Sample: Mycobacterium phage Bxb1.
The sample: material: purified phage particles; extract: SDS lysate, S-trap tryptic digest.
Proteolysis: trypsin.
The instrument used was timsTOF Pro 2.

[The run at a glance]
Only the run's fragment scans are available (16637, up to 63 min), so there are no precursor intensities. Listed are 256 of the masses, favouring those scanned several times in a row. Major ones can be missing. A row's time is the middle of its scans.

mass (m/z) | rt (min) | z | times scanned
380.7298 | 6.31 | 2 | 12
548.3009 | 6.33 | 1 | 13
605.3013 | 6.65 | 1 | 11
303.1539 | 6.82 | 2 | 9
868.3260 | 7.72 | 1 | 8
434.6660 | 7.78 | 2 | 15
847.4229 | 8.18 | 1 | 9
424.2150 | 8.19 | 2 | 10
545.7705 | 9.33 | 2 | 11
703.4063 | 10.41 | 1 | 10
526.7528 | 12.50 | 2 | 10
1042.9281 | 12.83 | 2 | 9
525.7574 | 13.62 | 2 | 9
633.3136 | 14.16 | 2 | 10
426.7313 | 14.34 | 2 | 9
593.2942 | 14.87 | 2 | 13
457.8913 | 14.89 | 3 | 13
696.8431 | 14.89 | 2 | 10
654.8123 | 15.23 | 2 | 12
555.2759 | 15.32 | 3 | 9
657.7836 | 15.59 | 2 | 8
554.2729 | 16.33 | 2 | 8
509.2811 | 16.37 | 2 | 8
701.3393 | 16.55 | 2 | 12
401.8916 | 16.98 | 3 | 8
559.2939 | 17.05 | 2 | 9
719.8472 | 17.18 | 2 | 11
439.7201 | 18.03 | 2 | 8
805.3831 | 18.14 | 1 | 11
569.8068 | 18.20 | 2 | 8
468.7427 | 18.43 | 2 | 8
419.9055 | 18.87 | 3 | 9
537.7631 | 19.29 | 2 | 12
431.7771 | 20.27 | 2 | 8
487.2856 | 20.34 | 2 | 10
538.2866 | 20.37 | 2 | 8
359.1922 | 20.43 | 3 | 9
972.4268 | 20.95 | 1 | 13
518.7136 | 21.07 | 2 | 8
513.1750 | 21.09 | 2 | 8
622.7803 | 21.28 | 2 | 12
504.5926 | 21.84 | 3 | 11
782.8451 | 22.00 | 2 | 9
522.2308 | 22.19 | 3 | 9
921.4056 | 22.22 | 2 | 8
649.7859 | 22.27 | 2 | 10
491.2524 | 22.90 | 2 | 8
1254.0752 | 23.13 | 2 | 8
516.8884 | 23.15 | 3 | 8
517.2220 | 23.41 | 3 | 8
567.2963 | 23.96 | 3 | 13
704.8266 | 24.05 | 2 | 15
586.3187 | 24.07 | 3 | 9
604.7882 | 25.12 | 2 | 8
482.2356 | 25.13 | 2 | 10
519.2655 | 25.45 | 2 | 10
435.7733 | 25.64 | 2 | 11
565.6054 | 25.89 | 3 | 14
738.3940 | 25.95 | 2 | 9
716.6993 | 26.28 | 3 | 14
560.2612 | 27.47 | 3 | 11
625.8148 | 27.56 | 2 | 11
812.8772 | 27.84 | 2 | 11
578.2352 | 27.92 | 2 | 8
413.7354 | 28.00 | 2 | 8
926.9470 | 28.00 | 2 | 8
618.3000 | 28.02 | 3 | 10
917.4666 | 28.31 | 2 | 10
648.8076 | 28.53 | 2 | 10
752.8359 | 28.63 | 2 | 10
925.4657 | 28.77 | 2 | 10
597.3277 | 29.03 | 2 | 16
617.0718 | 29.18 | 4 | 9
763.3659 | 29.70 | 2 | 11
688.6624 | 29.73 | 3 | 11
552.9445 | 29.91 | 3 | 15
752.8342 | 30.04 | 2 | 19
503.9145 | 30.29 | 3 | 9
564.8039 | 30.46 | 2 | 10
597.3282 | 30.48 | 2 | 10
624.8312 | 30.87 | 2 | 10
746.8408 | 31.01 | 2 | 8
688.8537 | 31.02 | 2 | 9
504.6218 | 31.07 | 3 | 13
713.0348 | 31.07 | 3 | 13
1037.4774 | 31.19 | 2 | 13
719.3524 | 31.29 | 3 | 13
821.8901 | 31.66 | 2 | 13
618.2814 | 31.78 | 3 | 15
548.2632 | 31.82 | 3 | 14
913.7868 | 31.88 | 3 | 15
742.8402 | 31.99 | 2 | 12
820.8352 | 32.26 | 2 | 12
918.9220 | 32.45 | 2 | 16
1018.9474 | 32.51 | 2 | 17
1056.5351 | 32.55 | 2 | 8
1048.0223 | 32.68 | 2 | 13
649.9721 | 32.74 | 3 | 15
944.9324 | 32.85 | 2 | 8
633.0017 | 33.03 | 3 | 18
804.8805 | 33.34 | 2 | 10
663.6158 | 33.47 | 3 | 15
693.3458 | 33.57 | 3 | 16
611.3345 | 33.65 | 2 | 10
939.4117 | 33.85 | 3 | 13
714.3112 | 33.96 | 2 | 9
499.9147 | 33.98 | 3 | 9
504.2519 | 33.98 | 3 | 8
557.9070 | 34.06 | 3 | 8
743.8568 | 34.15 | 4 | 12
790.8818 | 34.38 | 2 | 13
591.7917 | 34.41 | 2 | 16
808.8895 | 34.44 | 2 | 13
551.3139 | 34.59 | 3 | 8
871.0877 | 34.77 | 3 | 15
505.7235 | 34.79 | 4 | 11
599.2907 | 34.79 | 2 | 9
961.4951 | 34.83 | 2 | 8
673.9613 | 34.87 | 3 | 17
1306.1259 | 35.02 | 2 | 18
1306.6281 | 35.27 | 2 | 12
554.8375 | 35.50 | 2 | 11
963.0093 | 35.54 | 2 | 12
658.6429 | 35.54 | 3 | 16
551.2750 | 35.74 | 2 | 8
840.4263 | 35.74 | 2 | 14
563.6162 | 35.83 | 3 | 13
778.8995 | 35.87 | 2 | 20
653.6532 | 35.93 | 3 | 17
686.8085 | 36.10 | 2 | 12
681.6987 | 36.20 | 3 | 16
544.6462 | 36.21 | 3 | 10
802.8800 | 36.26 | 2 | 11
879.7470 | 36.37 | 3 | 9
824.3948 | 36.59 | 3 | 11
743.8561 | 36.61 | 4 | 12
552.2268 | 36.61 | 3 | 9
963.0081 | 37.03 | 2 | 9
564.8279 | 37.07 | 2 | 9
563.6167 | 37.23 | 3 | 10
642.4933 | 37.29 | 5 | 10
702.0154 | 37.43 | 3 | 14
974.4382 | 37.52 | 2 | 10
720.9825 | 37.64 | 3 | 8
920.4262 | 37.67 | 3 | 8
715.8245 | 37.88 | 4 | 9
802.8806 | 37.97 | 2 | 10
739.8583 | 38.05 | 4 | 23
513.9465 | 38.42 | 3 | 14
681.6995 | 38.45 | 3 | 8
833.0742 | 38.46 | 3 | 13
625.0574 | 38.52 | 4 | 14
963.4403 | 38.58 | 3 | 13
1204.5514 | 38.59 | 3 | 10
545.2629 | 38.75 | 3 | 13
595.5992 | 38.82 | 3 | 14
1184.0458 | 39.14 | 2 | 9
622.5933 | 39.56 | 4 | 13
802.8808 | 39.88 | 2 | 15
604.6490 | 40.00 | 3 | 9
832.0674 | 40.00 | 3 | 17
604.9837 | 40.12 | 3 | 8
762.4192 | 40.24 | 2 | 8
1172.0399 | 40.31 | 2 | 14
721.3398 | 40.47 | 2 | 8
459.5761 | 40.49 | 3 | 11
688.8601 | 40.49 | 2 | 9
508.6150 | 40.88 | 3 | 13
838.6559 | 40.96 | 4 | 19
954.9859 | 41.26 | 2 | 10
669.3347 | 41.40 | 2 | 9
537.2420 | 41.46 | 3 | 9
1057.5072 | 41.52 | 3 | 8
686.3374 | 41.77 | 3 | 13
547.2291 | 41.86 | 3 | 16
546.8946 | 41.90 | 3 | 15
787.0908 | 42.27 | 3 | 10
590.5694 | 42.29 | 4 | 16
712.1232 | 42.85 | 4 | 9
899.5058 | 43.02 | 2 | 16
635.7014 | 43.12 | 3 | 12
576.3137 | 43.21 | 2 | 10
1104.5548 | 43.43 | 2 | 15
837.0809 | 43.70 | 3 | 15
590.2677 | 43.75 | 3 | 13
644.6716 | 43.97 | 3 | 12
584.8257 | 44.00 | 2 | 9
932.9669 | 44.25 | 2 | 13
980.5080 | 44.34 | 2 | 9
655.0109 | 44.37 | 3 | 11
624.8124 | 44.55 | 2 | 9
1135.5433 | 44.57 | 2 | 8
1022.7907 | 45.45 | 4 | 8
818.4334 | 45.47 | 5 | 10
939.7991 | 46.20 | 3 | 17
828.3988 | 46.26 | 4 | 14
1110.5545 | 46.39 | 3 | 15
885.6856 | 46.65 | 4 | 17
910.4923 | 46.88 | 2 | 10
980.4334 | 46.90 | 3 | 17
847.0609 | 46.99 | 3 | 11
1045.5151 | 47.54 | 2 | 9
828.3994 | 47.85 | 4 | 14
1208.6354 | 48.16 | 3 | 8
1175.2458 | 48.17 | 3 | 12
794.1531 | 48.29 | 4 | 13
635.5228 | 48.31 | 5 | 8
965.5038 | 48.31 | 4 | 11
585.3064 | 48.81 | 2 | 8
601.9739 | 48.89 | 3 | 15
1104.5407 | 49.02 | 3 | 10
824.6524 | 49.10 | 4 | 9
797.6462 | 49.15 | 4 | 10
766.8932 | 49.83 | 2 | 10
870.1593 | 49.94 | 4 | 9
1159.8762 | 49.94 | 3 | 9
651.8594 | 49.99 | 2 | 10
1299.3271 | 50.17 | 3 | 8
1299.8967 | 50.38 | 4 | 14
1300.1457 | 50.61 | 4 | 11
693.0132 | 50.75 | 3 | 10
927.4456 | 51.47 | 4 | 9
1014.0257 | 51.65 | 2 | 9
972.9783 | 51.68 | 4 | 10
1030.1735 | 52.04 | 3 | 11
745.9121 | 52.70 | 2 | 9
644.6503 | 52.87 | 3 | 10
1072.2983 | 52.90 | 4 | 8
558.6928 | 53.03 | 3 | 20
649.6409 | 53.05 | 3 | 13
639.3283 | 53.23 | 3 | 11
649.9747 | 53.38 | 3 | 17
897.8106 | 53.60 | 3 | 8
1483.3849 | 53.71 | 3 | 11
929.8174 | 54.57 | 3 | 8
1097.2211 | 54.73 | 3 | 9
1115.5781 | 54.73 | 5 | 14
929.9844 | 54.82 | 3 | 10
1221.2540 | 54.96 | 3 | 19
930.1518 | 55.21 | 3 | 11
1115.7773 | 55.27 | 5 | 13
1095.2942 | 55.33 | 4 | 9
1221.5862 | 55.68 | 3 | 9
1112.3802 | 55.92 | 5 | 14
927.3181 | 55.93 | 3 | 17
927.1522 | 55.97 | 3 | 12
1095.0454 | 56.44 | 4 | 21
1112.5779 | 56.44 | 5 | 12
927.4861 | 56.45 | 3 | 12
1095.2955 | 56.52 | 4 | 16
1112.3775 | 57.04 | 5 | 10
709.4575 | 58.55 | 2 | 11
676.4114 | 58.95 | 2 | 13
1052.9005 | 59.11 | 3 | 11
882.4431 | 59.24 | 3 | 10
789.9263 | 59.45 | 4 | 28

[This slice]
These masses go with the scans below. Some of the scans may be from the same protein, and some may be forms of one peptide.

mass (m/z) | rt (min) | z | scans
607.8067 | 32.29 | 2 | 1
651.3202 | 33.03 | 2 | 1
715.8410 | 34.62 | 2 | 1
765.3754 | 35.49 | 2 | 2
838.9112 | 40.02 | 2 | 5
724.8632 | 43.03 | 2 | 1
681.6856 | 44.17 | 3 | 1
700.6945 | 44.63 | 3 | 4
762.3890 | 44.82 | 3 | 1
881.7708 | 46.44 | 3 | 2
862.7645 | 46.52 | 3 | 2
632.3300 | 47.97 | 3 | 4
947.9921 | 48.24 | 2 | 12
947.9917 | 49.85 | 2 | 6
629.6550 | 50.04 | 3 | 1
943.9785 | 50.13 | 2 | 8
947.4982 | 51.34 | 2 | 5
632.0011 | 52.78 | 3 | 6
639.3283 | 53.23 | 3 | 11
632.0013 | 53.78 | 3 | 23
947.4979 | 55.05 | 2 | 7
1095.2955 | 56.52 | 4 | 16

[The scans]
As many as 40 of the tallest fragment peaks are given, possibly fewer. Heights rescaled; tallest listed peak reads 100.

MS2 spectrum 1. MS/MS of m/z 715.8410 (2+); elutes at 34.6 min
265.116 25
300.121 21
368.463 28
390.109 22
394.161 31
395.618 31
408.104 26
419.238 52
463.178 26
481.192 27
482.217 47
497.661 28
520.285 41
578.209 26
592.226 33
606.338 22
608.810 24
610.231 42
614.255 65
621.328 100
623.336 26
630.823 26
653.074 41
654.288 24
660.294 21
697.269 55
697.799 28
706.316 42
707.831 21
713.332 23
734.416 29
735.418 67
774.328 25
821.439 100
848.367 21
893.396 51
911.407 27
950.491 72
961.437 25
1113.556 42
Fragment ions:
m/z 265.116: TY internal
m/z 300.121: b(3)-H2O
m/z 394.161: TYE internal
m/z 419.238: y(3)
m/z 463.178: b(4)-H2O
m/z 481.192: b(4)
m/z 520.285: y(4)
m/z 592.226: b(5)-H2O
m/z 610.231: b(5)
m/z 621.328: y(5)
m/z 697.269: b(6)
m/z 734.416: y(6)
m/z 821.439: y(7)
m/z 893.396: b(8)-H2O
m/z 911.407: b(8)
m/z 950.491: y(8)
m/z 1113.556: y(9)
Proposed peptides:
* ESTYESLTTPFR - 0.99

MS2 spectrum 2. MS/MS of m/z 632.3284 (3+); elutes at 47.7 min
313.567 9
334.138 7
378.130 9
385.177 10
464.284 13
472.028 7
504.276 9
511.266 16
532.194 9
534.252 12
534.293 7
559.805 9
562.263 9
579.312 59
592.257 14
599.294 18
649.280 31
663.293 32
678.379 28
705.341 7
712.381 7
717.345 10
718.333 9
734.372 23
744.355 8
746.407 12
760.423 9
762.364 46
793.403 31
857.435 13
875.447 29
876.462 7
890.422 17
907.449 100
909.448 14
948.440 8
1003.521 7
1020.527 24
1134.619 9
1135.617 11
Fragment ions:
m/z 334.138: N(deam)AF internal
m/z 464.284: y(4)
m/z 579.312: y(5)
m/z 592.257: b(5)
m/z 649.280: b(6)
m/z 678.379: y(6)
m/z 734.372: a(7)
m/z 744.355: b(7)-H2O
m/z 762.364: b(7)
m/z 793.403: y(7)
m/z 857.435: b(8)-H2O
m/z 875.447: b(8)
m/z 890.422: y(8)-NH3
m/z 907.449: y(8)
m/z 1020.527: y(9)
Proposed peptides:
* VEAEYGLLINDVN(deam)AFVK - 0.99

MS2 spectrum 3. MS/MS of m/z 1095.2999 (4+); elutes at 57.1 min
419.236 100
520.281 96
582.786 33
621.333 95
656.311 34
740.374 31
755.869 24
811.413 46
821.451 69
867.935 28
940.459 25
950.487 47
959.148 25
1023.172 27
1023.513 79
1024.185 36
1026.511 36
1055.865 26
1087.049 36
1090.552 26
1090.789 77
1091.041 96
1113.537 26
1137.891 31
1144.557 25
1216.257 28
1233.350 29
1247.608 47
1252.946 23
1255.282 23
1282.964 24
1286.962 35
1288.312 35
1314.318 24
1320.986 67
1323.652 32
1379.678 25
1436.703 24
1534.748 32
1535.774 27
Fragment ions:
m/z 419.236: y(3)
m/z 520.281: y(4)
m/z 582.786: b(10)-H2O²⁺
m/z 621.333: y(5)
m/z 656.311: b(11)²⁺
m/z 821.451: y(7)
m/z 867.935: b(15)²⁺
m/z 950.487: y(8)
m/z 1090.552: p-H2O⁴⁺
m/z 1090.789: p-NH3⁴⁺
m/z 1091.041: p-NH3⁴⁺ isotope
m/z 1113.537: y(9)
m/z 1252.946: b(34)³⁺
Proposed peptides:
* WTHTLLDDTVEPVLNGSVDANGRPLFVESTYESLTTPFR picked at isotope +1 - 0.25
* WTHTLLDDTVEPVLNGSVDAN(deam)GRPLFVESTYESLTTPFR - 0.15
* WTHTLLDDTVEPVLN(deam)GSVDANGRPLFVESTYESLTTPFR - 0.10
* something else - 0.50

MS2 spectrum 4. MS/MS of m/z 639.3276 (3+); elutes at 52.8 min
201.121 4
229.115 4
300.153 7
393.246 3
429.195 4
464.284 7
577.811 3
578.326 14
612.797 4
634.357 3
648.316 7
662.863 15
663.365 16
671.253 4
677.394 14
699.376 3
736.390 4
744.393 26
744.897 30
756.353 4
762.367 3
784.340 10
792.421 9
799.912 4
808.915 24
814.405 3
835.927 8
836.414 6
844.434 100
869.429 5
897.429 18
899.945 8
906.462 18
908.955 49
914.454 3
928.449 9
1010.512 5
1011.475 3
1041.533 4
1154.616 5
Against scan 2, the neutral mass is about 21.00 Da heavier. Shared peaks include scan 2's b(7) and y(4). Moved by the same mass: that scan's y(7) to 814.405, y(8) to 928.449, y(9) to 1041.533.
Fragment ions:
m/z 201.121: a(2)
m/z 229.115: b(2)
m/z 300.153: b(3)
m/z 393.246: y(3)
m/z 429.195: b(4)
m/z 464.284: y(4)
m/z 577.811: y(10)²⁺
m/z 578.326: y(5)
m/z 634.357: y(11)²⁺
m/z 662.863: y(12)²⁺
m/z 663.365: y(12)²⁺ isotope
m/z 677.394: y(6)
m/z 744.393: y(13)²⁺
m/z 744.897: y(13)²⁺ isotope
m/z 762.367: b(7)
m/z 799.912: y(14)-H2O²⁺
m/z 808.915: y(14)²⁺
m/z 814.405: y(7)
m/z 835.927: y(15)-NH3²⁺
m/z 844.434: y(15)²⁺
m/z 899.945: y(16)-H2O²⁺
m/z 908.955: y(16)²⁺
m/z 928.449: y(8)
m/z 1041.533: y(9)
m/z 1154.616: y(10)
Proposed peptides:
* VEAEYGLLINDVNAFVK with a sodium ion in place of a proton (+21.982 Da) (unlocalised) - 0.90

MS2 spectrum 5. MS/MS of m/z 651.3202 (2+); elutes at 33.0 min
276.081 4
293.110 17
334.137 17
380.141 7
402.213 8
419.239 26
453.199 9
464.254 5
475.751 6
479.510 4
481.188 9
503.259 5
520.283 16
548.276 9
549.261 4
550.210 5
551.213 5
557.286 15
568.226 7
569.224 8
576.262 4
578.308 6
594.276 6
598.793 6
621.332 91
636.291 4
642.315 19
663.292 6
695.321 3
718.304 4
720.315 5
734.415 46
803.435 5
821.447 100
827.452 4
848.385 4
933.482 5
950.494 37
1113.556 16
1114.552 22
Compared with scan 1, the neutral mass is about 129.04 Da lighter. Recurring here: that scan's y(3), y(4), y(5), y(6), y(7), y(8) and y(9). Moved by the same mass: scan 1's b(5) to 481.188 (b(4) here), b(6) to 568.226 (b(5) here).
Fragment ions:
m/z 293.110: YE internal
m/z 334.137: b(3)-H2O
m/z 402.213: y(3)-NH3
m/z 419.239: y(3)
m/z 453.199: a(4)
m/z 475.751: y(8)²⁺
m/z 481.188: b(4)
m/z 503.259: y(4)-NH3
m/z 520.283: y(4)
m/z 548.276: y(9)-H2O²⁺
m/z 550.210: b(5)-H2O
m/z 557.286: y(9)²⁺
m/z 568.226: b(5)
m/z 598.793: y(10)-H2O²⁺
m/z 621.332: y(5)
m/z 642.315: p-H2O²⁺
m/z 663.292: b(6)-H2O
m/z 734.415: y(6)
m/z 803.435: y(7)-H2O
m/z 821.447: y(7)
m/z 933.482: y(8)-NH3
m/z 950.494: y(8)
m/z 1113.556: y(9)
m/z 1114.552: y(9) isotope
Proposed peptides:
* STYESLTTPFR - 0.99

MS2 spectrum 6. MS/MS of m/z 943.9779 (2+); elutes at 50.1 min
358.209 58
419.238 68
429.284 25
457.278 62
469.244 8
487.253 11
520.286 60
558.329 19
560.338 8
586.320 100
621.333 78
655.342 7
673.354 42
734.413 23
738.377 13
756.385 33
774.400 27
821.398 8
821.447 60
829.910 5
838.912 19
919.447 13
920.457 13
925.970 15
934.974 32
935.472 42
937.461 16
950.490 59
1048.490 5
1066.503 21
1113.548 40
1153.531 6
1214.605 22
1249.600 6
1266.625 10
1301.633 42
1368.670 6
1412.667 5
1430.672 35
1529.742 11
Relative to scan 1, this peptide measures about 456.27 Da heavier. Shared peaks include that scan's y(3), y(4), y(5), y(6), y(7), y(8) and y(9). Shifted by that mass: scan 1's b(4) to 937.461 (b(8) here), b(5) to 1066.503 (b(9) here), b(6) to 1153.531 (b(10) here).
Fragment ions:
m/z 358.209: b(3)
m/z 419.238: y(3)
m/z 429.284: a(4)
m/z 457.278: b(4)
m/z 520.286: y(4)
m/z 558.329: a(5)
m/z 586.320: b(5)
m/z 621.333: y(5)
m/z 655.342: b(6)-H2O
m/z 673.354: b(6)
m/z 734.413: y(6)
m/z 756.385: b(7)-H2O
m/z 774.400: b(7)
m/z 821.447: y(7)
m/z 829.910: y(14)-H2O²⁺
m/z 838.912: y(14)²⁺
m/z 919.447: b(8)-H2O
m/z 920.457: b(8)-H2O isotope
m/z 934.974: p-H2O²⁺
m/z 935.472: p-H2O²⁺ isotope
m/z 937.461: b(8)
m/z 950.490: y(8)
m/z 1048.490: b(9)-H2O
m/z 1066.503: b(9)
m/z 1113.548: y(9)
m/z 1153.531: b(10)
m/z 1214.605: y(10)
m/z 1266.625: b(11)
m/z 1301.633: y(11)
m/z 1412.667: y(12)-H2O
m/z 1430.672: y(12)
m/z 1529.742: y(13)
Proposed peptides:
* PLFVESTYESLTTPFR - 0.99

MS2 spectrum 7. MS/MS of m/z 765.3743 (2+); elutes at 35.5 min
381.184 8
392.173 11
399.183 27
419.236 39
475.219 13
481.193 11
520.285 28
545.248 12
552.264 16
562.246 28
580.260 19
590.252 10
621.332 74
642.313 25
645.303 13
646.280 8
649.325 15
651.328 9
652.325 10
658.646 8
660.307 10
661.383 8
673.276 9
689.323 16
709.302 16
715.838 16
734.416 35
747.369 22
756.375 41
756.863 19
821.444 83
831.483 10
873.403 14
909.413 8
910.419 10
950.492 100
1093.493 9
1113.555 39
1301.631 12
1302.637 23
Against scan 1, this peptide measures about 99.07 Da heavier. Shared peaks include that scan's y(3), y(4), y(5), y(6), y(7), y(8) and y(9). Shifted by that mass: that scan's b(4) to 580.260 (b(5) here), b(5) to 709.302 (b(6) here).
Fragment ions:
m/z 399.183: b(4)-H2O
m/z 419.236: y(3)
m/z 481.193: ESTY internal
m/z 520.285: y(4)
m/z 552.264: a(5)
m/z 562.246: b(5)-H2O
m/z 580.260: b(5)
m/z 621.332: y(5)
m/z 642.313: y(11)-H2O²⁺
m/z 651.328: y(11)²⁺
m/z 709.302: b(6)
m/z 715.838: y(12)²⁺
m/z 734.416: y(6)
m/z 756.375: p-H2O²⁺
m/z 756.863: p-NH3²⁺
m/z 821.444: y(7)
m/z 909.413: b(8)
m/z 950.492: y(8)
m/z 1093.493: b(10)-H2O
m/z 1113.555: y(9)
m/z 1301.631: y(11)
Proposed peptides:
* VESTYESLTTPFR - 0.99

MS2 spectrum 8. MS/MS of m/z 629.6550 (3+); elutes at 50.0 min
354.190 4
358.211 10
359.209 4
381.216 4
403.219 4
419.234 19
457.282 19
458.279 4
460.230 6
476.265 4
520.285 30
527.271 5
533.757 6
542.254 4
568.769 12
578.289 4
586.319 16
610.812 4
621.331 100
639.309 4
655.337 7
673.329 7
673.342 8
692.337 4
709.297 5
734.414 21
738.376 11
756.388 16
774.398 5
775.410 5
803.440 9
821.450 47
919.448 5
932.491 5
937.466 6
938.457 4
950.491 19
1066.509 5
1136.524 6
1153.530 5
Same neutral mass as scan 6, at another charge and at about the same time. Shared peaks include scan 6's b(9), b(10), y(3), y(4), y(5), y(6), y(7) and y(8).
Fragment ions:
m/z 358.211: b(3)
m/z 403.219: SLTT internal
m/z 419.234: y(3)
m/z 457.282: b(4)
m/z 520.285: y(4)
m/z 586.319: b(5)
m/z 621.331: y(5)
m/z 655.337: b(6)-H2O
m/z 673.342: b(6)
m/z 734.414: y(6)
m/z 756.388: b(7)-H2O
m/z 774.398: b(7)
m/z 803.440: y(7)-H2O
m/z 821.450: y(7)
m/z 919.448: b(8)-H2O
m/z 932.491: y(8)-H2O
m/z 937.466: b(8)
m/z 950.491: y(8)
m/z 1066.509: b(9)
m/z 1153.530: b(10)
Proposed peptides:
* PLFVESTYESLTTPFR - 0.99

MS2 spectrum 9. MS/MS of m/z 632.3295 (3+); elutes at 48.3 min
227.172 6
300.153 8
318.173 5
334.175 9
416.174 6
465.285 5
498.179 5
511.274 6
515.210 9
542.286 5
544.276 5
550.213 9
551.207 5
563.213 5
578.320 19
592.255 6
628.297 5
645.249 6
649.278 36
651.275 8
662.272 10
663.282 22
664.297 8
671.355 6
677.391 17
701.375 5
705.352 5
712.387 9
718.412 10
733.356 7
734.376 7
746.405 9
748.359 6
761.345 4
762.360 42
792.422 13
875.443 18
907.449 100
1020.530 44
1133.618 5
The same precursor as scan 2. A modification may sit on another residue here, which would move the fragments between the two sites. The peaks in common include that scan's b(5), b(6), b(7), b(8), y(8) and y(9).
Fragment ions:
m/z 227.172: LL internal
m/z 300.153: b(3)
m/z 334.175: YGL internal
m/z 578.320: y(5)
m/z 592.255: b(5)
m/z 649.278: b(6)
m/z 677.391: y(6)
m/z 762.360: b(7)
m/z 792.422: y(7)
m/z 875.443: b(8)
m/z 907.449: y(8)
m/z 1020.530: y(9)
m/z 1133.618: y(10)
Proposed peptides:
* VEAEYGLLIN(deam)DVNAFVK - 0.99

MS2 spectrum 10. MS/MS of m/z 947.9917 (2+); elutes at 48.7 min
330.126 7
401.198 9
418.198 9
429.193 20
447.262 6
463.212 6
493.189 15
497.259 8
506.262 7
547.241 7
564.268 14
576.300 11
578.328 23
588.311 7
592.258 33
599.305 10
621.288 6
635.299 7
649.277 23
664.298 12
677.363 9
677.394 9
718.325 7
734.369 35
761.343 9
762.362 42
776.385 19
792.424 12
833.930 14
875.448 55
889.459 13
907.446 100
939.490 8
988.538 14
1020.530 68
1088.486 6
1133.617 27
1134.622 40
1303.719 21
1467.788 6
The same neutral mass as scan 9, in a different charge state and at about the same time. Recurring here: scan 9's b(7), b(8), y(5), y(6), y(7), y(8), y(9) and y(10).
Fragment ions:
m/z 330.126: EAE internal
m/z 401.198: a(4)
m/z 429.193: b(4)
m/z 447.262: y(4)-NH3
m/z 493.189: EAEY internal
m/z 578.328: y(5)
m/z 592.258: b(5)
m/z 621.288: a(6)
m/z 649.277: b(6)
m/z 677.394: y(6)
m/z 734.369: a(7)
m/z 762.362: b(7)
m/z 792.424: y(7)
m/z 833.930: y(15)²⁺
m/z 875.448: b(8)
m/z 889.459: y(16)-H2O²⁺
m/z 907.446: y(8)
m/z 988.538: b(9)
m/z 1020.530: y(9)
m/z 1133.617: y(10)
m/z 1303.719: y(12)
Proposed peptides:
* VEAEYGLLIN(deam)DVNAFVK - 0.99

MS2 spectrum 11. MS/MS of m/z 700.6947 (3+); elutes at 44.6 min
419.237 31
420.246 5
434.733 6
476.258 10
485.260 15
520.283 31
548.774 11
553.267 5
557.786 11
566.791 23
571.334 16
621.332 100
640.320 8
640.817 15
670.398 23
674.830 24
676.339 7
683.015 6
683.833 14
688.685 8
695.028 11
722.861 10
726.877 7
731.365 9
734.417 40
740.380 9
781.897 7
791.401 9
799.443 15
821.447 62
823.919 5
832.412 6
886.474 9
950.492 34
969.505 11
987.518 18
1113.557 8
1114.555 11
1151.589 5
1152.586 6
Compared with scan 8, the neutral mass is about 213.12 Da heavier. The peaks in common include that scan's y(3), y(4), y(5), y(6), y(7) and y(8). Shifted by that mass: that scan's b(3) to 571.334 (b(5) here), b(4) to 670.398 (b(6) here), b(5) to 799.443 (b(7) here), b(6) to 886.474 (b(8) here), b(7) to 987.518 (b(9) here).
Fragment ions:
m/z 419.237: y(3)
m/z 434.733: b(8)-H2O²⁺
m/z 485.260: b(9)-H2O²⁺
m/z 520.283: y(4)
m/z 548.774: y(9)-NH3²⁺
m/z 566.791: b(10)-H2O²⁺
m/z 571.334: b(5)
m/z 621.332: y(5)
m/z 640.320: b(11)²⁺
m/z 670.398: b(6)
m/z 674.830: b(12)-H2O²⁺
m/z 683.833: b(12)²⁺
m/z 731.365: b(13)-H2O²⁺
m/z 734.417: y(6)
m/z 740.380: b(13)²⁺
m/z 781.897: b(14)-H2O²⁺
m/z 799.443: b(7)
m/z 821.447: y(7)
m/z 832.412: b(15)-H2O²⁺
m/z 886.474: b(8)
m/z 950.492: y(8)
m/z 969.505: b(9)-H2O
m/z 987.518: b(9)
m/z 1113.557: y(9)
Proposed peptides:
* GRPLFVESTYESLTTPFR - 0.99

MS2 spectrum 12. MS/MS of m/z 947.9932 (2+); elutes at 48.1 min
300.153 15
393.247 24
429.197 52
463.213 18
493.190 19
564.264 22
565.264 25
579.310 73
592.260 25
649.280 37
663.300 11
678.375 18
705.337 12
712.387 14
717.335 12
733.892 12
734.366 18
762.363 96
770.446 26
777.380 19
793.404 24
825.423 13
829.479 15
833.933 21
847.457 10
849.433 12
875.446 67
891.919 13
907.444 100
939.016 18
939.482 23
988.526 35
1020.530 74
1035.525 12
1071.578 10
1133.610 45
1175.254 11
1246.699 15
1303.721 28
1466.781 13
The same precursor as scan 10. A modification may sit on another residue here, which would move the fragments between the two sites. Recurring here: scan 10's b(7), b(8), b(9), y(8), y(9), y(10), y(12) and y(15)²⁺.
Fragment ions:
m/z 300.153: b(3)
m/z 393.247: y(3)
m/z 429.197: b(4)
m/z 463.213: EYGL internal
m/z 493.190: EAEY internal
m/z 564.264: a(5)
m/z 579.310: y(5)
m/z 592.260: b(5)
m/z 649.280: b(6)
m/z 678.375: y(6)
m/z 733.892: y(13)²⁺
m/z 734.366: a(7)
m/z 762.363: b(7)
m/z 793.404: y(7)
m/z 825.423: y(15)-NH3²⁺
m/z 833.933: y(15)²⁺
m/z 875.446: b(8)
m/z 907.444: y(8)
m/z 939.482: p-NH3²⁺
m/z 988.526: b(9)
m/z 1020.530: y(9)
m/z 1133.610: y(10)
m/z 1246.699: y(11)
m/z 1303.721: y(12)
m/z 1466.781: y(13)
Proposed peptides:
* VEAEYGLLINDVN(deam)AFVK - 0.95

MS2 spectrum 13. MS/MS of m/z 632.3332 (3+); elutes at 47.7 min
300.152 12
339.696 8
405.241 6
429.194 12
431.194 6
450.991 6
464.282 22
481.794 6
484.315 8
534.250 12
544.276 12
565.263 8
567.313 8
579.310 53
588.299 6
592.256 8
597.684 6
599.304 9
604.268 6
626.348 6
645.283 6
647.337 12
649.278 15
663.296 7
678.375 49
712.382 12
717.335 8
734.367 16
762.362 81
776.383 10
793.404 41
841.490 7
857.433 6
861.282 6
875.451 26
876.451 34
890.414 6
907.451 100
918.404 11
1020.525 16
Same neutral mass as scan 12, in a different charge state and at about the same time. The peaks in common include that scan's b(6), b(7), b(8), y(5), y(6), y(7), y(8) and y(9).
Fragment ions:
m/z 300.152: b(3)
m/z 339.696: y(6)²⁺
m/z 429.194: b(4)
m/z 464.282: y(4)
m/z 567.313: y(10)²⁺
m/z 579.310: y(5)
m/z 592.256: b(5)
m/z 599.304: y(16)³⁺
m/z 649.278: b(6)
m/z 678.375: y(6)
m/z 734.367: a(7)
m/z 762.362: b(7)
m/z 776.383: y(7)-NH3
m/z 793.404: y(7)
m/z 857.433: b(8)-H2O
m/z 875.451: b(8)
m/z 890.414: y(8)-NH3
m/z 907.451: y(8)
m/z 1020.525: y(9)
Proposed peptides:
* VEAEYGLLINDVN(deam)AFVK - 0.99

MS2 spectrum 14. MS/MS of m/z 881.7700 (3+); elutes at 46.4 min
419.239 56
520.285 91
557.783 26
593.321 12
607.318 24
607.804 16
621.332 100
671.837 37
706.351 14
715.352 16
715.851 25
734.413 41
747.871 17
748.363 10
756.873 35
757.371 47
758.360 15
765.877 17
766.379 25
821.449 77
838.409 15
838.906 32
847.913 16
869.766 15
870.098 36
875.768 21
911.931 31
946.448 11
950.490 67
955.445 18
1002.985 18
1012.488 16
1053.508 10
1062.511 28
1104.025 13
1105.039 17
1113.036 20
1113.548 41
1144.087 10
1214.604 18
Relative to scan 11, the neutral mass is about 543.23 Da heavier. Recurring here: scan 11's y(3), y(4), y(5), y(6), y(7), y(8) and y(9). Moved by the same mass, divided by the ion's charge: that scan's b(11)²⁺ to 911.931 (b(17)²⁺ here), b(12)²⁺ to 955.445 (b(18)²⁺ here).
Fragment ions:
m/z 419.239: y(3)
m/z 520.285: y(4)
m/z 557.783: b(11)²⁺
m/z 607.318: b(12)²⁺
m/z 607.804: y(10)²⁺
m/z 621.332: y(5)
m/z 671.837: b(13)²⁺
m/z 706.351: b(14)-H2O²⁺
m/z 715.352: b(14)²⁺
m/z 715.851: b(14)²⁺ isotope
m/z 734.413: y(6)
m/z 756.873: b(15)-H2O²⁺
m/z 757.371: b(15)-H2O²⁺ isotope
m/z 765.877: b(15)²⁺
m/z 766.379: b(15)²⁺ isotope
m/z 821.449: y(7)
m/z 838.409: b(16)-H2O²⁺
m/z 838.906: y(14)²⁺
m/z 875.768: p-H2O³⁺
m/z 911.931: b(17)²⁺
m/z 946.448: b(18)-H2O²⁺
m/z 950.490: y(8)
m/z 955.445: b(18)²⁺
m/z 1002.985: b(19)-H2O²⁺
m/z 1053.508: b(20)-H2O²⁺
m/z 1062.511: b(20)²⁺
m/z 1104.025: b(21)-H2O²⁺
m/z 1113.036: b(21)²⁺
m/z 1113.548: y(9)
m/z 1214.604: y(10)
Proposed peptides:
* GSVDANGRPLFVESTYESLTTPFR - 0.99

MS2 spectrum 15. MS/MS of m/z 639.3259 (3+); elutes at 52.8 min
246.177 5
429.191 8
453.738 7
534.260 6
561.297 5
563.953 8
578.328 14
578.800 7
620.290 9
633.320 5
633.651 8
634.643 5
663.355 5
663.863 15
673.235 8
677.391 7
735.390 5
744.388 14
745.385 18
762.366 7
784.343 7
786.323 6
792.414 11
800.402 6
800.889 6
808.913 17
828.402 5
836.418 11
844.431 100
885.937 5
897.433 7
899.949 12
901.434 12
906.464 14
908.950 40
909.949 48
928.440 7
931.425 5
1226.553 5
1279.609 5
Same neutral mass and time as scan 4, whose b(7), y(5), y(6), y(8), y(13)²⁺, y(14)²⁺, y(15)²⁺ and y(16)²⁺ are here too. So it is probably the same peptide, although on its own this scan gives no match.
Fragment ions: no ion series assigned
Proposed peptides: none found

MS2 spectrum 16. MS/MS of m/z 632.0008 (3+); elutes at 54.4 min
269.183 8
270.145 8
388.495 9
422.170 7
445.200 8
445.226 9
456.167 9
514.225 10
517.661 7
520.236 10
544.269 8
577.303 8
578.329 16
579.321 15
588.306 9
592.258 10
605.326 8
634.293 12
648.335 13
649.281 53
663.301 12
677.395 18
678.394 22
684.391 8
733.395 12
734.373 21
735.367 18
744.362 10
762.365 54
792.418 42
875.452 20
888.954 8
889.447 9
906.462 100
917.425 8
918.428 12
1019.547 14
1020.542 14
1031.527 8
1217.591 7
Compared with scan 2, this peptide measures about 0.98 Da lighter. Recurring here: that scan's b(5), b(6), b(7) and b(8). Shifted by that mass: scan 2's y(5) to 578.329, y(6) to 677.395, y(7) to 792.418, y(8) to 906.462, y(9) to 1019.547.
Fragment ions:
m/z 445.226: y(8)-NH3²⁺
m/z 578.329: y(5)
m/z 592.258: b(5)
m/z 649.281: b(6)
m/z 677.395: y(6)
m/z 733.395: y(13)²⁺
m/z 734.373: a(7)
m/z 744.362: b(7)-H2O
m/z 762.365: b(7)
m/z 792.418: y(7)
m/z 875.452: b(8)
m/z 888.954: y(16)-H2O²⁺
m/z 889.447: y(8)-NH3
m/z 906.462: y(8)
m/z 1019.547: y(9)
m/z 1020.542: y(9) isotope
m/z 1217.591: b(11)
Proposed peptides:
* VEAEYGLLINDVNAFVK - 0.99

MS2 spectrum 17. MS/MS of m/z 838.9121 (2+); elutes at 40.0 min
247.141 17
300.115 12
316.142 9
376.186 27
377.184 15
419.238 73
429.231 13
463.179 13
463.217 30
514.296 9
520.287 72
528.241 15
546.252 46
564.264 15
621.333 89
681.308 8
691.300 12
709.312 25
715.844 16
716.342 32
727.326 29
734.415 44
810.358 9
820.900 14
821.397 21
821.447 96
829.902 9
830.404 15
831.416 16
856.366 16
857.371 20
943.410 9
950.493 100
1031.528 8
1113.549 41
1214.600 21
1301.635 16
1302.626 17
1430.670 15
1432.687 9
Against scan 7, this peptide measures about 147.08 Da heavier. The peaks in common include that scan's y(4), y(5), y(6), y(7), y(8), y(9), y(11) and y(12)²⁺. Shifted by that mass: scan 7's b(5) to 727.326 (b(6) here), b(6) to 856.366 (b(7) here).
Fragment ions:
m/z 247.141: b(2)
m/z 376.186: b(3)
m/z 419.238: y(3)
m/z 463.217: b(4)
m/z 520.287: y(4)
m/z 546.252: b(5)-H2O
m/z 564.264: b(5)
m/z 621.333: y(5)
m/z 709.312: b(6)-H2O
m/z 715.844: y(12)²⁺
m/z 727.326: b(6)
m/z 734.415: y(6)
m/z 821.447: y(7)
m/z 829.902: p-H2O²⁺
m/z 830.404: p-NH3²⁺
m/z 856.366: b(7)
m/z 943.410: b(8)
m/z 950.493: y(8)
m/z 1113.549: y(9)
m/z 1214.600: y(10)
m/z 1301.635: y(11)
m/z 1430.670: y(12)
Proposed peptides:
* FVESTYESLTTPFR - 0.99

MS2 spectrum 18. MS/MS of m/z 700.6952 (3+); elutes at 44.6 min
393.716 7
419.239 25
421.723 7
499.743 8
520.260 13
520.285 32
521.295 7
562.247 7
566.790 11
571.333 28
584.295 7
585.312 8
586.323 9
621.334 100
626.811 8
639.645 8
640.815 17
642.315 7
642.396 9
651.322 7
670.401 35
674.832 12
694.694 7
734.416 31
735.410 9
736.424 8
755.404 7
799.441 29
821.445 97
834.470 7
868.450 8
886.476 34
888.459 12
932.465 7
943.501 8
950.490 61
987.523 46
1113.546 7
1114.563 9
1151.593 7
The same precursor as scan 11 and at about the same time. The peaks in common include that scan's b(9), y(3), y(4), y(5), y(6), y(7), y(8) and y(9).
Fragment ions:
m/z 419.239: y(3)
m/z 520.285: y(4)
m/z 566.790: b(10)-H2O²⁺
m/z 571.333: b(5)
m/z 586.323: PLFVE internal
m/z 621.334: y(5)
m/z 642.315: y(11)-H2O²⁺
m/z 651.322: y(11)²⁺
m/z 670.401: b(6)
m/z 674.832: b(12)-H2O²⁺
m/z 694.694: p-H2O³⁺
m/z 734.416: y(6)
m/z 799.441: b(7)
m/z 821.445: y(7)
m/z 886.476: b(8)
m/z 950.490: y(8)
m/z 987.523: b(9)
m/z 1113.546: y(9)
Proposed peptides:
* GRPLFVESTYESLTTPFR - 0.99

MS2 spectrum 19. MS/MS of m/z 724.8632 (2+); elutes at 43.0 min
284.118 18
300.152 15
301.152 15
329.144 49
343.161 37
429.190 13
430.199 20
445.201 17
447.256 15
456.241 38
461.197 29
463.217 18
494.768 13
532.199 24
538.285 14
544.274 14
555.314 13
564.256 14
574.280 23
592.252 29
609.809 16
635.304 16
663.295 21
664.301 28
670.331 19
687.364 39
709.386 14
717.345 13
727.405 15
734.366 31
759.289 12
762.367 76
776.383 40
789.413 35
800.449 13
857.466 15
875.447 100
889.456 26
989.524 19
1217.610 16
Compared with scan 16, the neutral mass is about 445.27 Da lighter. Recurring here: scan 16's b(5), b(7), b(8) and b(11). Shifted by that mass: scan 16's y(8) to 461.197 (y(4) here), y(9) to 574.280 (y(5) here).
Fragment ions:
m/z 300.152: b(3)
m/z 329.144: y(3)-H2O
m/z 343.161: IND internal
m/z 429.190: b(4)
m/z 447.256: YGLL internal
m/z 456.241: LIND internal
m/z 461.197: y(4)
m/z 463.217: EYGL internal
m/z 574.280: y(5)
m/z 592.252: b(5)
m/z 670.331: y(6)-NH3
m/z 687.364: y(6)
m/z 734.366: a(7)
m/z 762.367: b(7)
m/z 800.449: y(7)
m/z 857.466: y(8)
m/z 875.447: b(8)
m/z 1217.610: b(11)
Proposed peptides:
* VEAEYGLLINDVN - 0.99

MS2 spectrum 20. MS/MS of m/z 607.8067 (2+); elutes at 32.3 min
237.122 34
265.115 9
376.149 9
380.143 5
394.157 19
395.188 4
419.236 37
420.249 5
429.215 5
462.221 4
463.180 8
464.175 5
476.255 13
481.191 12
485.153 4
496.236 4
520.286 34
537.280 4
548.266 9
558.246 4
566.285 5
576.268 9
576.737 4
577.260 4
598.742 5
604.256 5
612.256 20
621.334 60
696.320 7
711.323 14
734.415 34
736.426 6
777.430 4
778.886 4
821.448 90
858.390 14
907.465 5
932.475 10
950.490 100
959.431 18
Relative to scan 5, this peptide measures about 87.03 Da lighter. Shared peaks include that scan's y(3), y(4), y(5), y(6), y(7) and y(8). Shifted by that mass: scan 5's b(4) to 394.157 (b(3) here), b(5) to 481.191 (b(4) here).
Fragment ions:
m/z 237.122: a(2)
m/z 265.115: b(2)
m/z 376.149: b(3)-H2O
m/z 380.143: YES internal
m/z 394.157: b(3)
m/z 419.236: y(3)
m/z 463.180: b(4)-H2O
m/z 481.191: b(4)
m/z 520.286: y(4)
m/z 576.268: b(5)-H2O
m/z 621.334: y(5)
m/z 734.415: y(6)
m/z 821.448: y(7)
m/z 932.475: y(8)-H2O
m/z 950.490: y(8)
Proposed peptides:
* TYESLTTPFR - 0.99

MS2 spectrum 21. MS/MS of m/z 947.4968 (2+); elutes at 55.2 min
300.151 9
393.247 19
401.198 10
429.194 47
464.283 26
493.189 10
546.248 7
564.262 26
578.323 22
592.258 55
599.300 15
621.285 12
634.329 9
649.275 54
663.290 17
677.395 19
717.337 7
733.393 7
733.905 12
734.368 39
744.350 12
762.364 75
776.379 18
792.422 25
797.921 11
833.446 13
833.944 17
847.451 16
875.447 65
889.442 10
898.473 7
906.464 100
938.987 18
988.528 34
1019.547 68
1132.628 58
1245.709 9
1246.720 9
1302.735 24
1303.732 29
Same neutral mass as scan 16, at another charge. Shared peaks include scan 16's b(7), b(8), y(5), y(6), y(7), y(8), y(9) and y(13)²⁺.
Fragment ions:
m/z 300.151: b(3)
m/z 393.247: y(3)
m/z 401.198: a(4)
m/z 429.194: b(4)
m/z 464.283: y(4)
m/z 493.189: EAEY internal
m/z 564.262: a(5)
m/z 578.323: y(5)
m/z 592.258: b(5)
m/z 621.285: a(6)
m/z 649.275: b(6)
m/z 677.395: y(6)
m/z 733.393: y(13)²⁺
m/z 734.368: a(7)
m/z 744.350: b(7)-H2O
m/z 762.364: b(7)
m/z 792.422: y(7)
m/z 797.921: y(14)²⁺
m/z 833.446: y(15)²⁺
m/z 833.944: y(15)²⁺ isotope
m/z 847.451: a(8)
m/z 875.447: b(8)
m/z 889.442: y(8)-NH3
m/z 906.464: y(8)
m/z 938.987: p-NH3²⁺
m/z 988.528: b(9)
m/z 1019.547: y(9)
m/z 1132.628: y(10)
m/z 1245.709: y(11)
m/z 1246.720: y(11) isotope
m/z 1302.735: y(12)
m/z 1303.732: y(12) isotope
Proposed peptides:
* VEAEYGLLINDVNAFVK - 0.99

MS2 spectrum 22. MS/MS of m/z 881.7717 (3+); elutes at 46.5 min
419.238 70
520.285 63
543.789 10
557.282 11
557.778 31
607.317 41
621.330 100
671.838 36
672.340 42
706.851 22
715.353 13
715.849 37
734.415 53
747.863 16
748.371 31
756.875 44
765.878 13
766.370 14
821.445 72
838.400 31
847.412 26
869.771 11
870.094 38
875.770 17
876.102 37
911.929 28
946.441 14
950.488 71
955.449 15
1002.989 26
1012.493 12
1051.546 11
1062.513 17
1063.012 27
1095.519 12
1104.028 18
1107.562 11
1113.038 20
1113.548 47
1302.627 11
Same precursor as scan 14 and at about the same time. Recurring here: that scan's b(21)²⁺, y(3), y(4), y(5), y(6), y(7), y(8) and y(9).
Fragment ions:
m/z 419.238: y(3)
m/z 520.285: y(4)
m/z 557.282: y(9)²⁺
m/z 557.778: b(11)²⁺
m/z 607.317: b(12)²⁺
m/z 621.330: y(5)
m/z 671.838: b(13)²⁺
m/z 672.340: b(13)²⁺ isotope
m/z 706.851: b(14)-NH3²⁺
m/z 715.353: b(14)²⁺
m/z 715.849: y(12)²⁺
m/z 734.415: y(6)
m/z 756.875: b(15)-H2O²⁺
m/z 765.878: b(15)²⁺
m/z 821.445: y(7)
m/z 838.400: b(16)-H2O²⁺
m/z 847.412: b(16)²⁺
m/z 875.770: p-H2O³⁺
m/z 876.102: p-NH3³⁺
m/z 911.929: b(17)²⁺
m/z 946.441: b(18)-H2O²⁺
m/z 950.488: y(8)
m/z 955.449: b(18)²⁺
m/z 1002.989: b(19)-H2O²⁺
m/z 1062.513: b(20)²⁺
m/z 1063.012: b(20)²⁺ isotope
m/z 1104.028: b(21)-H2O²⁺
m/z 1107.562: y(19)²⁺
m/z 1113.038: b(21)²⁺
m/z 1113.548: y(9)
Proposed peptides:
* GSVDANGRPLFVESTYESLTTPFR - 0.99

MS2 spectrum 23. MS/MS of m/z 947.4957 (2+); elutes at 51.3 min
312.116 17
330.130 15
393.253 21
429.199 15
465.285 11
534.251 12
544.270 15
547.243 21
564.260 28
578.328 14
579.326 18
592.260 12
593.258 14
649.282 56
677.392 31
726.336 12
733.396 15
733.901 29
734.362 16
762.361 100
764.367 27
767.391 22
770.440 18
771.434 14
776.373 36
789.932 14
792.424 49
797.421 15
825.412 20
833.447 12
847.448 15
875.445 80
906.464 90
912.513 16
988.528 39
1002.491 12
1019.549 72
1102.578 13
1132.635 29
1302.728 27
Same precursor as scan 21, but 4 min earlier. Shared peaks include scan 21's y(6), y(7), y(8), y(9), y(10), y(12), y(13)²⁺ and y(15)²⁺.
Fragment ions:
m/z 312.116: EAE-H2O internal
m/z 330.130: EAE internal
m/z 393.253: y(3)
m/z 429.199: b(4)
m/z 578.328: y(5)
m/z 592.260: b(5)
m/z 649.282: b(6)
m/z 677.392: y(6)
m/z 733.396: y(13)²⁺
m/z 762.361: b(7)
m/z 792.424: y(7)
m/z 833.447: y(15)²⁺
m/z 847.448: a(8)
m/z 875.445: b(8)
m/z 906.464: y(8)
m/z 988.528: b(9)
m/z 1019.549: y(9)
m/z 1102.578: b(10)
m/z 1132.635: y(10)
m/z 1302.728: y(12)
Proposed peptides:
* VEAEYGLLINDVNAFVK - 0.99

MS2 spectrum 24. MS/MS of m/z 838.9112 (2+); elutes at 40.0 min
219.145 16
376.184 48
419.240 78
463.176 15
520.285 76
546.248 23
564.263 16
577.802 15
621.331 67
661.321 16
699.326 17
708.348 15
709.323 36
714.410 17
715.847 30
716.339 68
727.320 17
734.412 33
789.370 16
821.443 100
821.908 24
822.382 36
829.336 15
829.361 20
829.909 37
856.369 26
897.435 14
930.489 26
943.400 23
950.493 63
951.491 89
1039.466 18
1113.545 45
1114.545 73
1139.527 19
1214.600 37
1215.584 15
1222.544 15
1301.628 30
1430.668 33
Same precursor as scan 17 and at about the same time. Shared peaks include that scan's y(6), y(7), y(8), y(9), y(10), y(11), y(12) and y(12)²⁺.
Fragment ions:
m/z 219.145: a(2)
m/z 376.184: b(3)
m/z 419.240: y(3)
m/z 520.285: y(4)
m/z 546.248: b(5)-H2O
m/z 564.263: b(5)
m/z 621.331: y(5)
m/z 699.326: a(6)
m/z 709.323: b(6)-H2O
m/z 715.847: y(12)²⁺
m/z 727.320: b(6)
m/z 734.412: y(6)
m/z 821.443: y(7)
m/z 829.909: p-H2O²⁺
m/z 856.369: b(7)
m/z 943.400: b(8)
m/z 950.493: y(8)
m/z 1113.545: y(9)
m/z 1139.527: b(10)-H2O
m/z 1214.600: y(10)
m/z 1301.628: y(11)
m/z 1430.668: y(12)
Proposed peptides:
* FVESTYESLTTPFR - 0.99

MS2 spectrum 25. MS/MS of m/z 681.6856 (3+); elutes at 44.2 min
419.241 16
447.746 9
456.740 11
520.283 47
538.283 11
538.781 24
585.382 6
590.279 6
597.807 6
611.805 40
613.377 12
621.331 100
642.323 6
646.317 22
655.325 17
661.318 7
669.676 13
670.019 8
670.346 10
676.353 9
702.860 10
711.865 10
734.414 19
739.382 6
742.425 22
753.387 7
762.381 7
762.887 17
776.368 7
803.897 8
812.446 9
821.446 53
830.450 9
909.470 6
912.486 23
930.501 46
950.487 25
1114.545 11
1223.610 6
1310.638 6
Against scan 11, this peptide measures about 57.03 Da lighter. Shared peaks include that scan's y(3), y(4), y(5), y(6), y(7) and y(8). Shifted by that mass, divided by the ion's charge: that scan's b(6) to 613.377 (b(5) here), b(7) to 742.425 (b(6) here), b(9) to 930.501 (b(8) here), b(11)²⁺ to 611.805 (b(10)²⁺ here), b(12)²⁺ to 655.325 (b(11)²⁺ here).
Fragment ions:
m/z 419.241: y(3)
m/z 520.283: y(4)
m/z 538.283: b(9)-H2O²⁺
m/z 585.382: a(5)
m/z 611.805: b(10)²⁺
m/z 613.377: b(5)
m/z 621.331: y(5)
m/z 646.317: b(11)-H2O²⁺
m/z 655.325: b(11)²⁺
m/z 702.860: b(12)-H2O²⁺
m/z 711.865: b(12)²⁺
m/z 734.414: y(6)
m/z 742.425: b(6)
m/z 753.387: b(13)-H2O²⁺
m/z 762.381: b(13)²⁺
m/z 803.897: b(14)-H2O²⁺
m/z 821.446: y(7)
m/z 912.486: b(8)-H2O
m/z 930.501: b(8)
m/z 950.487: y(8)
Proposed peptides:
* RPLFVESTYESLTTPFR - 0.99

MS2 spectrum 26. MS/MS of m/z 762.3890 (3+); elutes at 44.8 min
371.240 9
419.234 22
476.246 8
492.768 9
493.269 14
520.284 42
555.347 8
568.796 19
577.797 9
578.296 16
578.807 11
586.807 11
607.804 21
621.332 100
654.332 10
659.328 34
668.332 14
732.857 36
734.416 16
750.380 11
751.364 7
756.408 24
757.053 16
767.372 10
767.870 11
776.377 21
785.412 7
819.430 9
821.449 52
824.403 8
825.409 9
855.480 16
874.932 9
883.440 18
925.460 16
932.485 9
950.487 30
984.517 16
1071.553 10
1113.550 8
Against scan 18, the neutral mass is about 185.08 Da heavier. The peaks in common include that scan's y(3), y(4), y(5), y(6), y(7), y(8) and y(9). Shifted by that mass: that scan's b(5) to 756.408 (b(7) here), b(6) to 855.480 (b(8) here), b(7) to 984.517 (b(9) here), b(8) to 1071.553 (b(10) here).
Fragment ions:
m/z 419.234: y(3)
m/z 492.768: b(9)²⁺
m/z 520.284: y(4)
m/z 577.797: b(11)-H2O²⁺
m/z 578.296: b(11)-NH3²⁺
m/z 586.807: b(11)²⁺
m/z 607.804: y(10)²⁺
m/z 621.332: y(5)
m/z 659.328: b(12)-H2O²⁺
m/z 668.332: b(12)²⁺
m/z 732.857: b(13)²⁺
m/z 734.416: y(6)
m/z 756.408: b(7)
m/z 767.372: b(14)-H2O²⁺
m/z 767.870: b(14)-NH3²⁺
m/z 776.377: b(14)²⁺
m/z 821.449: y(7)
m/z 824.403: b(15)-NH3²⁺
m/z 855.480: b(8)
m/z 874.932: b(16)-NH3²⁺
m/z 883.440: b(16)²⁺
m/z 925.460: b(17)-NH3²⁺
m/z 932.485: y(8)-H2O
m/z 950.487: y(8)
m/z 984.517: b(9)
m/z 1071.553: b(10)
m/z 1113.550: y(9)
Proposed peptides:
* ANGRPLFVESTYESLTTPFR - 0.99

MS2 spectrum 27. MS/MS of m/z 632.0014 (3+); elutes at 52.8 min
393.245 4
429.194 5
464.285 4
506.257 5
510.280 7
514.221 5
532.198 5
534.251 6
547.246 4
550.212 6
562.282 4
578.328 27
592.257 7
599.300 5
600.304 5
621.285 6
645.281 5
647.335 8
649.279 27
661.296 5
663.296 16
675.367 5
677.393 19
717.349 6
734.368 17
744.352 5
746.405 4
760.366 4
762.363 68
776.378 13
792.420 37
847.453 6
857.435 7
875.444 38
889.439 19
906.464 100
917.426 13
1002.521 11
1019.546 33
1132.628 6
The same precursor as scan 16, but 2 min earlier. Recurring here: that scan's b(6), b(7), b(8), y(5), y(6), y(7), y(8) and y(9).
Fragment ions:
m/z 393.245: y(3)
m/z 429.194: b(4)
m/z 464.285: y(4)
m/z 510.280: y(9)²⁺
m/z 578.328: y(5)
m/z 592.257: b(5)
m/z 621.285: a(6)
m/z 649.279: b(6)
m/z 677.393: y(6)
m/z 734.368: a(7)
m/z 744.352: b(7)-H2O
m/z 762.363: b(7)
m/z 792.420: y(7)
m/z 847.453: a(8)
m/z 857.435: b(8)-H2O
m/z 875.444: b(8)
m/z 889.439: y(8)-NH3
m/z 906.464: y(8)
m/z 1002.521: y(9)-NH3
m/z 1019.546: y(9)
m/z 1132.628: y(10)
Proposed peptides:
* VEAEYGLLINDVNAFVK - 0.99

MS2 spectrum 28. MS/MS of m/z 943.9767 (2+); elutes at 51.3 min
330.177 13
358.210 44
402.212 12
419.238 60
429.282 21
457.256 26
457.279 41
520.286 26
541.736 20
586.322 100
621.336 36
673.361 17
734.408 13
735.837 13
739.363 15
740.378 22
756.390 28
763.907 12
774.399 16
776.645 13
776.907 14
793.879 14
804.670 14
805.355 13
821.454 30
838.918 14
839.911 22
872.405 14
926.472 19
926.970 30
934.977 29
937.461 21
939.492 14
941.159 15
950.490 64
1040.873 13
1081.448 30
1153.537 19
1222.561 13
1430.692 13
The same precursor as scan 6. Shared peaks include that scan's y(3), y(4), y(5), y(6), y(7), y(8), y(12) and y(14)²⁺.
Fragment ions:
m/z 358.210: b(3)
m/z 402.212: y(3)-NH3
m/z 419.238: y(3)
m/z 429.282: a(4)
m/z 457.279: b(4)
m/z 520.286: y(4)
m/z 586.322: b(5)
m/z 621.336: y(5)
m/z 673.361: b(6)
m/z 734.408: y(6)
m/z 756.390: b(7)-H2O
m/z 774.399: b(7)
m/z 821.454: y(7)
m/z 838.918: y(14)²⁺
m/z 934.977: p-H2O²⁺
m/z 937.461: b(8)
m/z 950.490: y(8)
m/z 1153.537: b(10)
m/z 1430.692: y(12)
Proposed peptides:
* PLFVESTYESLTTPFR - 0.99

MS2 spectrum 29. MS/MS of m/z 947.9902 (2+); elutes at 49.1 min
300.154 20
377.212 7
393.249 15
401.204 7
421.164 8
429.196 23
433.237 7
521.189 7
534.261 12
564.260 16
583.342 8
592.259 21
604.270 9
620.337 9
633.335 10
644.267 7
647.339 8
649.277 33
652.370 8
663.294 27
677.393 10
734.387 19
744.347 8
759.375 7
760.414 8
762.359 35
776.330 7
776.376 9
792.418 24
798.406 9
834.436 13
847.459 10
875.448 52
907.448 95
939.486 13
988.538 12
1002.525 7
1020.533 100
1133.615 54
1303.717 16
Same neutral mass as scan 9, in a different charge state. The peaks in common include scan 9's b(6), b(7), b(8), y(6), y(7), y(8), y(9) and y(10).
Fragment ions:
m/z 300.154: b(3)
m/z 393.249: y(3)
m/z 401.204: a(4)
m/z 429.196: b(4)
m/z 564.260: a(5)
m/z 592.259: b(5)
m/z 649.277: b(6)
m/z 652.370: y(12)²⁺
m/z 677.393: y(6)
m/z 744.347: b(7)-H2O
m/z 762.359: b(7)
m/z 792.418: y(7)
m/z 798.406: y(14)²⁺
m/z 875.448: b(8)
m/z 907.448: y(8)
m/z 939.486: p-NH3²⁺
m/z 988.538: b(9)
m/z 1002.525: y(9)-H2O
m/z 1020.533: y(9)
m/z 1133.615: y(10)
m/z 1303.717: y(12)
Proposed peptides:
* VEAEYGLLIN(deam)DVNAFVK - 0.99

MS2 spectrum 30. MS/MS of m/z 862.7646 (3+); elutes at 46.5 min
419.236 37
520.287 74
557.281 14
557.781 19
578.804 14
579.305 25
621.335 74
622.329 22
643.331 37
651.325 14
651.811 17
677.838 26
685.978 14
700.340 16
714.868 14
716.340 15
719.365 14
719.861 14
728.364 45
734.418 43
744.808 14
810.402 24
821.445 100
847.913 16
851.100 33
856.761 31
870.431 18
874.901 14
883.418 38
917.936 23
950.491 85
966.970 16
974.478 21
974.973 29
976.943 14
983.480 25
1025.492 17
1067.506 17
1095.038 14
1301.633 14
Against scan 14, the neutral mass is about 57.02 Da lighter. The peaks in common include that scan's y(3), y(4), y(5), y(6), y(7) and y(8). Moved by the same mass, divided by the ion's charge: scan 14's b(12)²⁺ to 578.804 (b(11)²⁺ here), b(13)²⁺ to 643.331 (b(12)²⁺ here), b(17)²⁺ to 883.418 (b(16)²⁺ here).
Fragment ions:
m/z 419.236: y(3)
m/z 520.287: y(4)
m/z 557.281: y(9)²⁺
m/z 557.781: y(9)²⁺ isotope
m/z 578.804: b(11)²⁺
m/z 621.335: y(5)
m/z 643.331: b(12)²⁺
m/z 651.325: y(11)²⁺
m/z 677.838: b(13)-H2O²⁺
m/z 700.340: b(7)
m/z 728.364: b(14)-H2O²⁺
m/z 734.418: y(6)
m/z 821.445: y(7)
m/z 856.761: p-H2O³⁺
m/z 874.901: b(16)-NH3²⁺
m/z 883.418: b(16)²⁺
m/z 917.936: b(17)-H2O²⁺
m/z 950.491: y(8)
m/z 974.478: b(18)-H2O²⁺
m/z 974.973: b(18)-NH3²⁺
m/z 983.480: b(18)²⁺
m/z 1025.492: b(19)-NH3²⁺
m/z 1301.633: y(11)
Proposed peptides:
* SVDANGRPLFVESTYESLTTPFR - 0.90

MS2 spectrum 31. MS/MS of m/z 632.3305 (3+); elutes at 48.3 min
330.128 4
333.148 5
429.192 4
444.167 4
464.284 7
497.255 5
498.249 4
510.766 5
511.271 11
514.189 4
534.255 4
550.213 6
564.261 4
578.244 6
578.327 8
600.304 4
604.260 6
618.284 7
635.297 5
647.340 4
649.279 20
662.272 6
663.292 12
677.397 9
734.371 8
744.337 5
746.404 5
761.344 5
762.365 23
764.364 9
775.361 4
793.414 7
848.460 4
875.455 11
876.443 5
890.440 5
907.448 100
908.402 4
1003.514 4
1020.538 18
Same neutral mass as scan 10, at another charge and at about the same time. The peaks in common include that scan's b(4), b(6), b(7), b(8), y(5), y(6), y(8) and y(9).
Fragment ions:
m/z 330.128: EAE internal
m/z 429.192: b(4)
m/z 464.284: y(4)
m/z 510.766: y(9)²⁺
m/z 578.327: y(5)
m/z 649.279: b(6)
m/z 677.397: y(6)
m/z 734.371: a(7)
m/z 762.365: b(7)
m/z 875.455: b(8)
m/z 907.448: y(8)
m/z 1003.514: y(9)-NH3
m/z 1020.538: y(9)
Proposed peptides:
* VEAEYGLLIN(deam)DVNAFVK - 0.75
* something else - 0.25

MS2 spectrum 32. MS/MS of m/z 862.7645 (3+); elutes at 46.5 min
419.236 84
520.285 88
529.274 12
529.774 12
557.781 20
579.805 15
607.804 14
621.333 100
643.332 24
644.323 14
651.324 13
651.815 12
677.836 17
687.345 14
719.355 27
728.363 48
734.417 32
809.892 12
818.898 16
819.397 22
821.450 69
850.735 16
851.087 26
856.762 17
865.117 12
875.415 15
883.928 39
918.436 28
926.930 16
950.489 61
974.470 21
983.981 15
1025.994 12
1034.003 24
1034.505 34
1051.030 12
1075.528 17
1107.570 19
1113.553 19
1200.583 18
The same precursor as scan 30 and at about the same time. Recurring here: scan 30's b(12)²⁺, y(3), y(4), y(5), y(6), y(7), y(8) and y(11)²⁺.
Fragment ions:
m/z 419.236: y(3)
m/z 520.285: y(4)
m/z 529.274: b(10)²⁺
m/z 529.774: b(10)²⁺ isotope
m/z 607.804: y(10)²⁺
m/z 621.333: y(5)
m/z 643.332: b(12)²⁺
m/z 651.324: y(11)²⁺
m/z 677.836: b(13)-H2O²⁺
m/z 728.363: b(14)-H2O²⁺
m/z 734.417: y(6)
m/z 809.892: b(15)-H2O²⁺
m/z 818.898: b(15)²⁺
m/z 819.397: b(15)²⁺ isotope
m/z 821.450: y(7)
m/z 856.762: p-H2O³⁺
m/z 918.436: b(17)-NH3²⁺
m/z 926.930: b(17)²⁺
m/z 950.489: y(8)
m/z 974.470: b(18)-H2O²⁺
m/z 1034.003: b(19)²⁺
m/z 1034.505: b(19)²⁺ isotope
m/z 1075.528: b(20)-H2O²⁺
m/z 1107.570: y(19)²⁺
m/z 1113.553: y(9)
m/z 1200.583: y(21)²⁺
Proposed peptides:
* SVDANGRPLFVESTYESLTTPFR - 0.99

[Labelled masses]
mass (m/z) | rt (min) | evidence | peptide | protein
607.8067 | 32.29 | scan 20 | TYESLTTPFR | Major capsid protein (Q9B0A7)
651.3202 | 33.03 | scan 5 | STYESLTTPFR | Major capsid protein (Q9B0A7)
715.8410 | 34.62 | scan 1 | ESTYESLTTPFR | Major capsid protein (Q9B0A7)
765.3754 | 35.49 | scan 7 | VESTYESLTTPFR | Major capsid protein (Q9B0A7)
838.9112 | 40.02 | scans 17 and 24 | FVESTYESLTTPFR | Major capsid protein (Q9B0A7)
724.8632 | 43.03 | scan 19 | VEAEYGLLINDVN | Major capsid protein (Q9B0A7)
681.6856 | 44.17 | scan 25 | RPLFVESTYESLTTPFR | Major capsid protein (Q9B0A7)
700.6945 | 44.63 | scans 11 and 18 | GRPLFVESTYESLTTPFR | Major capsid protein (Q9B0A7)
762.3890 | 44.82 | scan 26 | ANGRPLFVESTYESLTTPFR | Major capsid protein (Q9B0A7)
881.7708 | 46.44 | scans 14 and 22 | GSVDANGRPLFVESTYESLTTPFR | Major capsid protein (Q9B0A7)
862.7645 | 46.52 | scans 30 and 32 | SVDANGRPLFVESTYESLTTPFR | Major capsid protein (Q9B0A7)
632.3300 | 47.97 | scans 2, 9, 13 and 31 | VEAEYGLLIN(deam)DVNAFVK | Major capsid protein (Q9B0A7)
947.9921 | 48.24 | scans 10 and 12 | VEAEYGLLIN(deam)DVNAFVK | Major capsid protein (Q9B0A7)
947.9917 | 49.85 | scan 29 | VEAEYGLLIN(deam)DVNAFVK | Major capsid protein (Q9B0A7)
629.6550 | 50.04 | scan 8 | PLFVESTYESLTTPFR | Major capsid protein (Q9B0A7)
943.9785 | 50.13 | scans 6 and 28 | PLFVESTYESLTTPFR | Major capsid protein (Q9B0A7)
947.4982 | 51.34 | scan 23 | VEAEYGLLINDVNAFVK | Major capsid protein (Q9B0A7)
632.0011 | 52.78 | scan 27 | VEAEYGLLINDVNAFVK | Major capsid protein (Q9B0A7)
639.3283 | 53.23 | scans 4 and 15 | VEAEYGLLINDVNAFVK and a sodium ion in place of a proton (+21.982 Da), position not fixed by the fragments | Major capsid protein (Q9B0A7)
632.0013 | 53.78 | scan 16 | VEAEYGLLINDVNAFVK | Major capsid protein (Q9B0A7)
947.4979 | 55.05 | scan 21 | VEAEYGLLINDVNAFVK | Major capsid protein (Q9B0A7)
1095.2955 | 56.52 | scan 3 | WTHTLLDDTVEPVLNGSVDANGRPLFVESTYESLTTPFR picked at isotope +1 (only a guess) | Major capsid protein (Q9B0A7), if the peptide is right

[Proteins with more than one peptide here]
- Scans 1, 2, 4, 5, 6, 7, 8, 9, 10, 11, 12, 13, 14, 16, 17, 18, 19, 20, 21, 22, 23, 24, 25, 26, 27, 28, 29, 30 and 32: 13 peptides of Major capsid protein (14, Q9B0A7). These scans cover residues 190-213 and 284-300 of its 397 residues. Scans 3 and 31 may belong here too.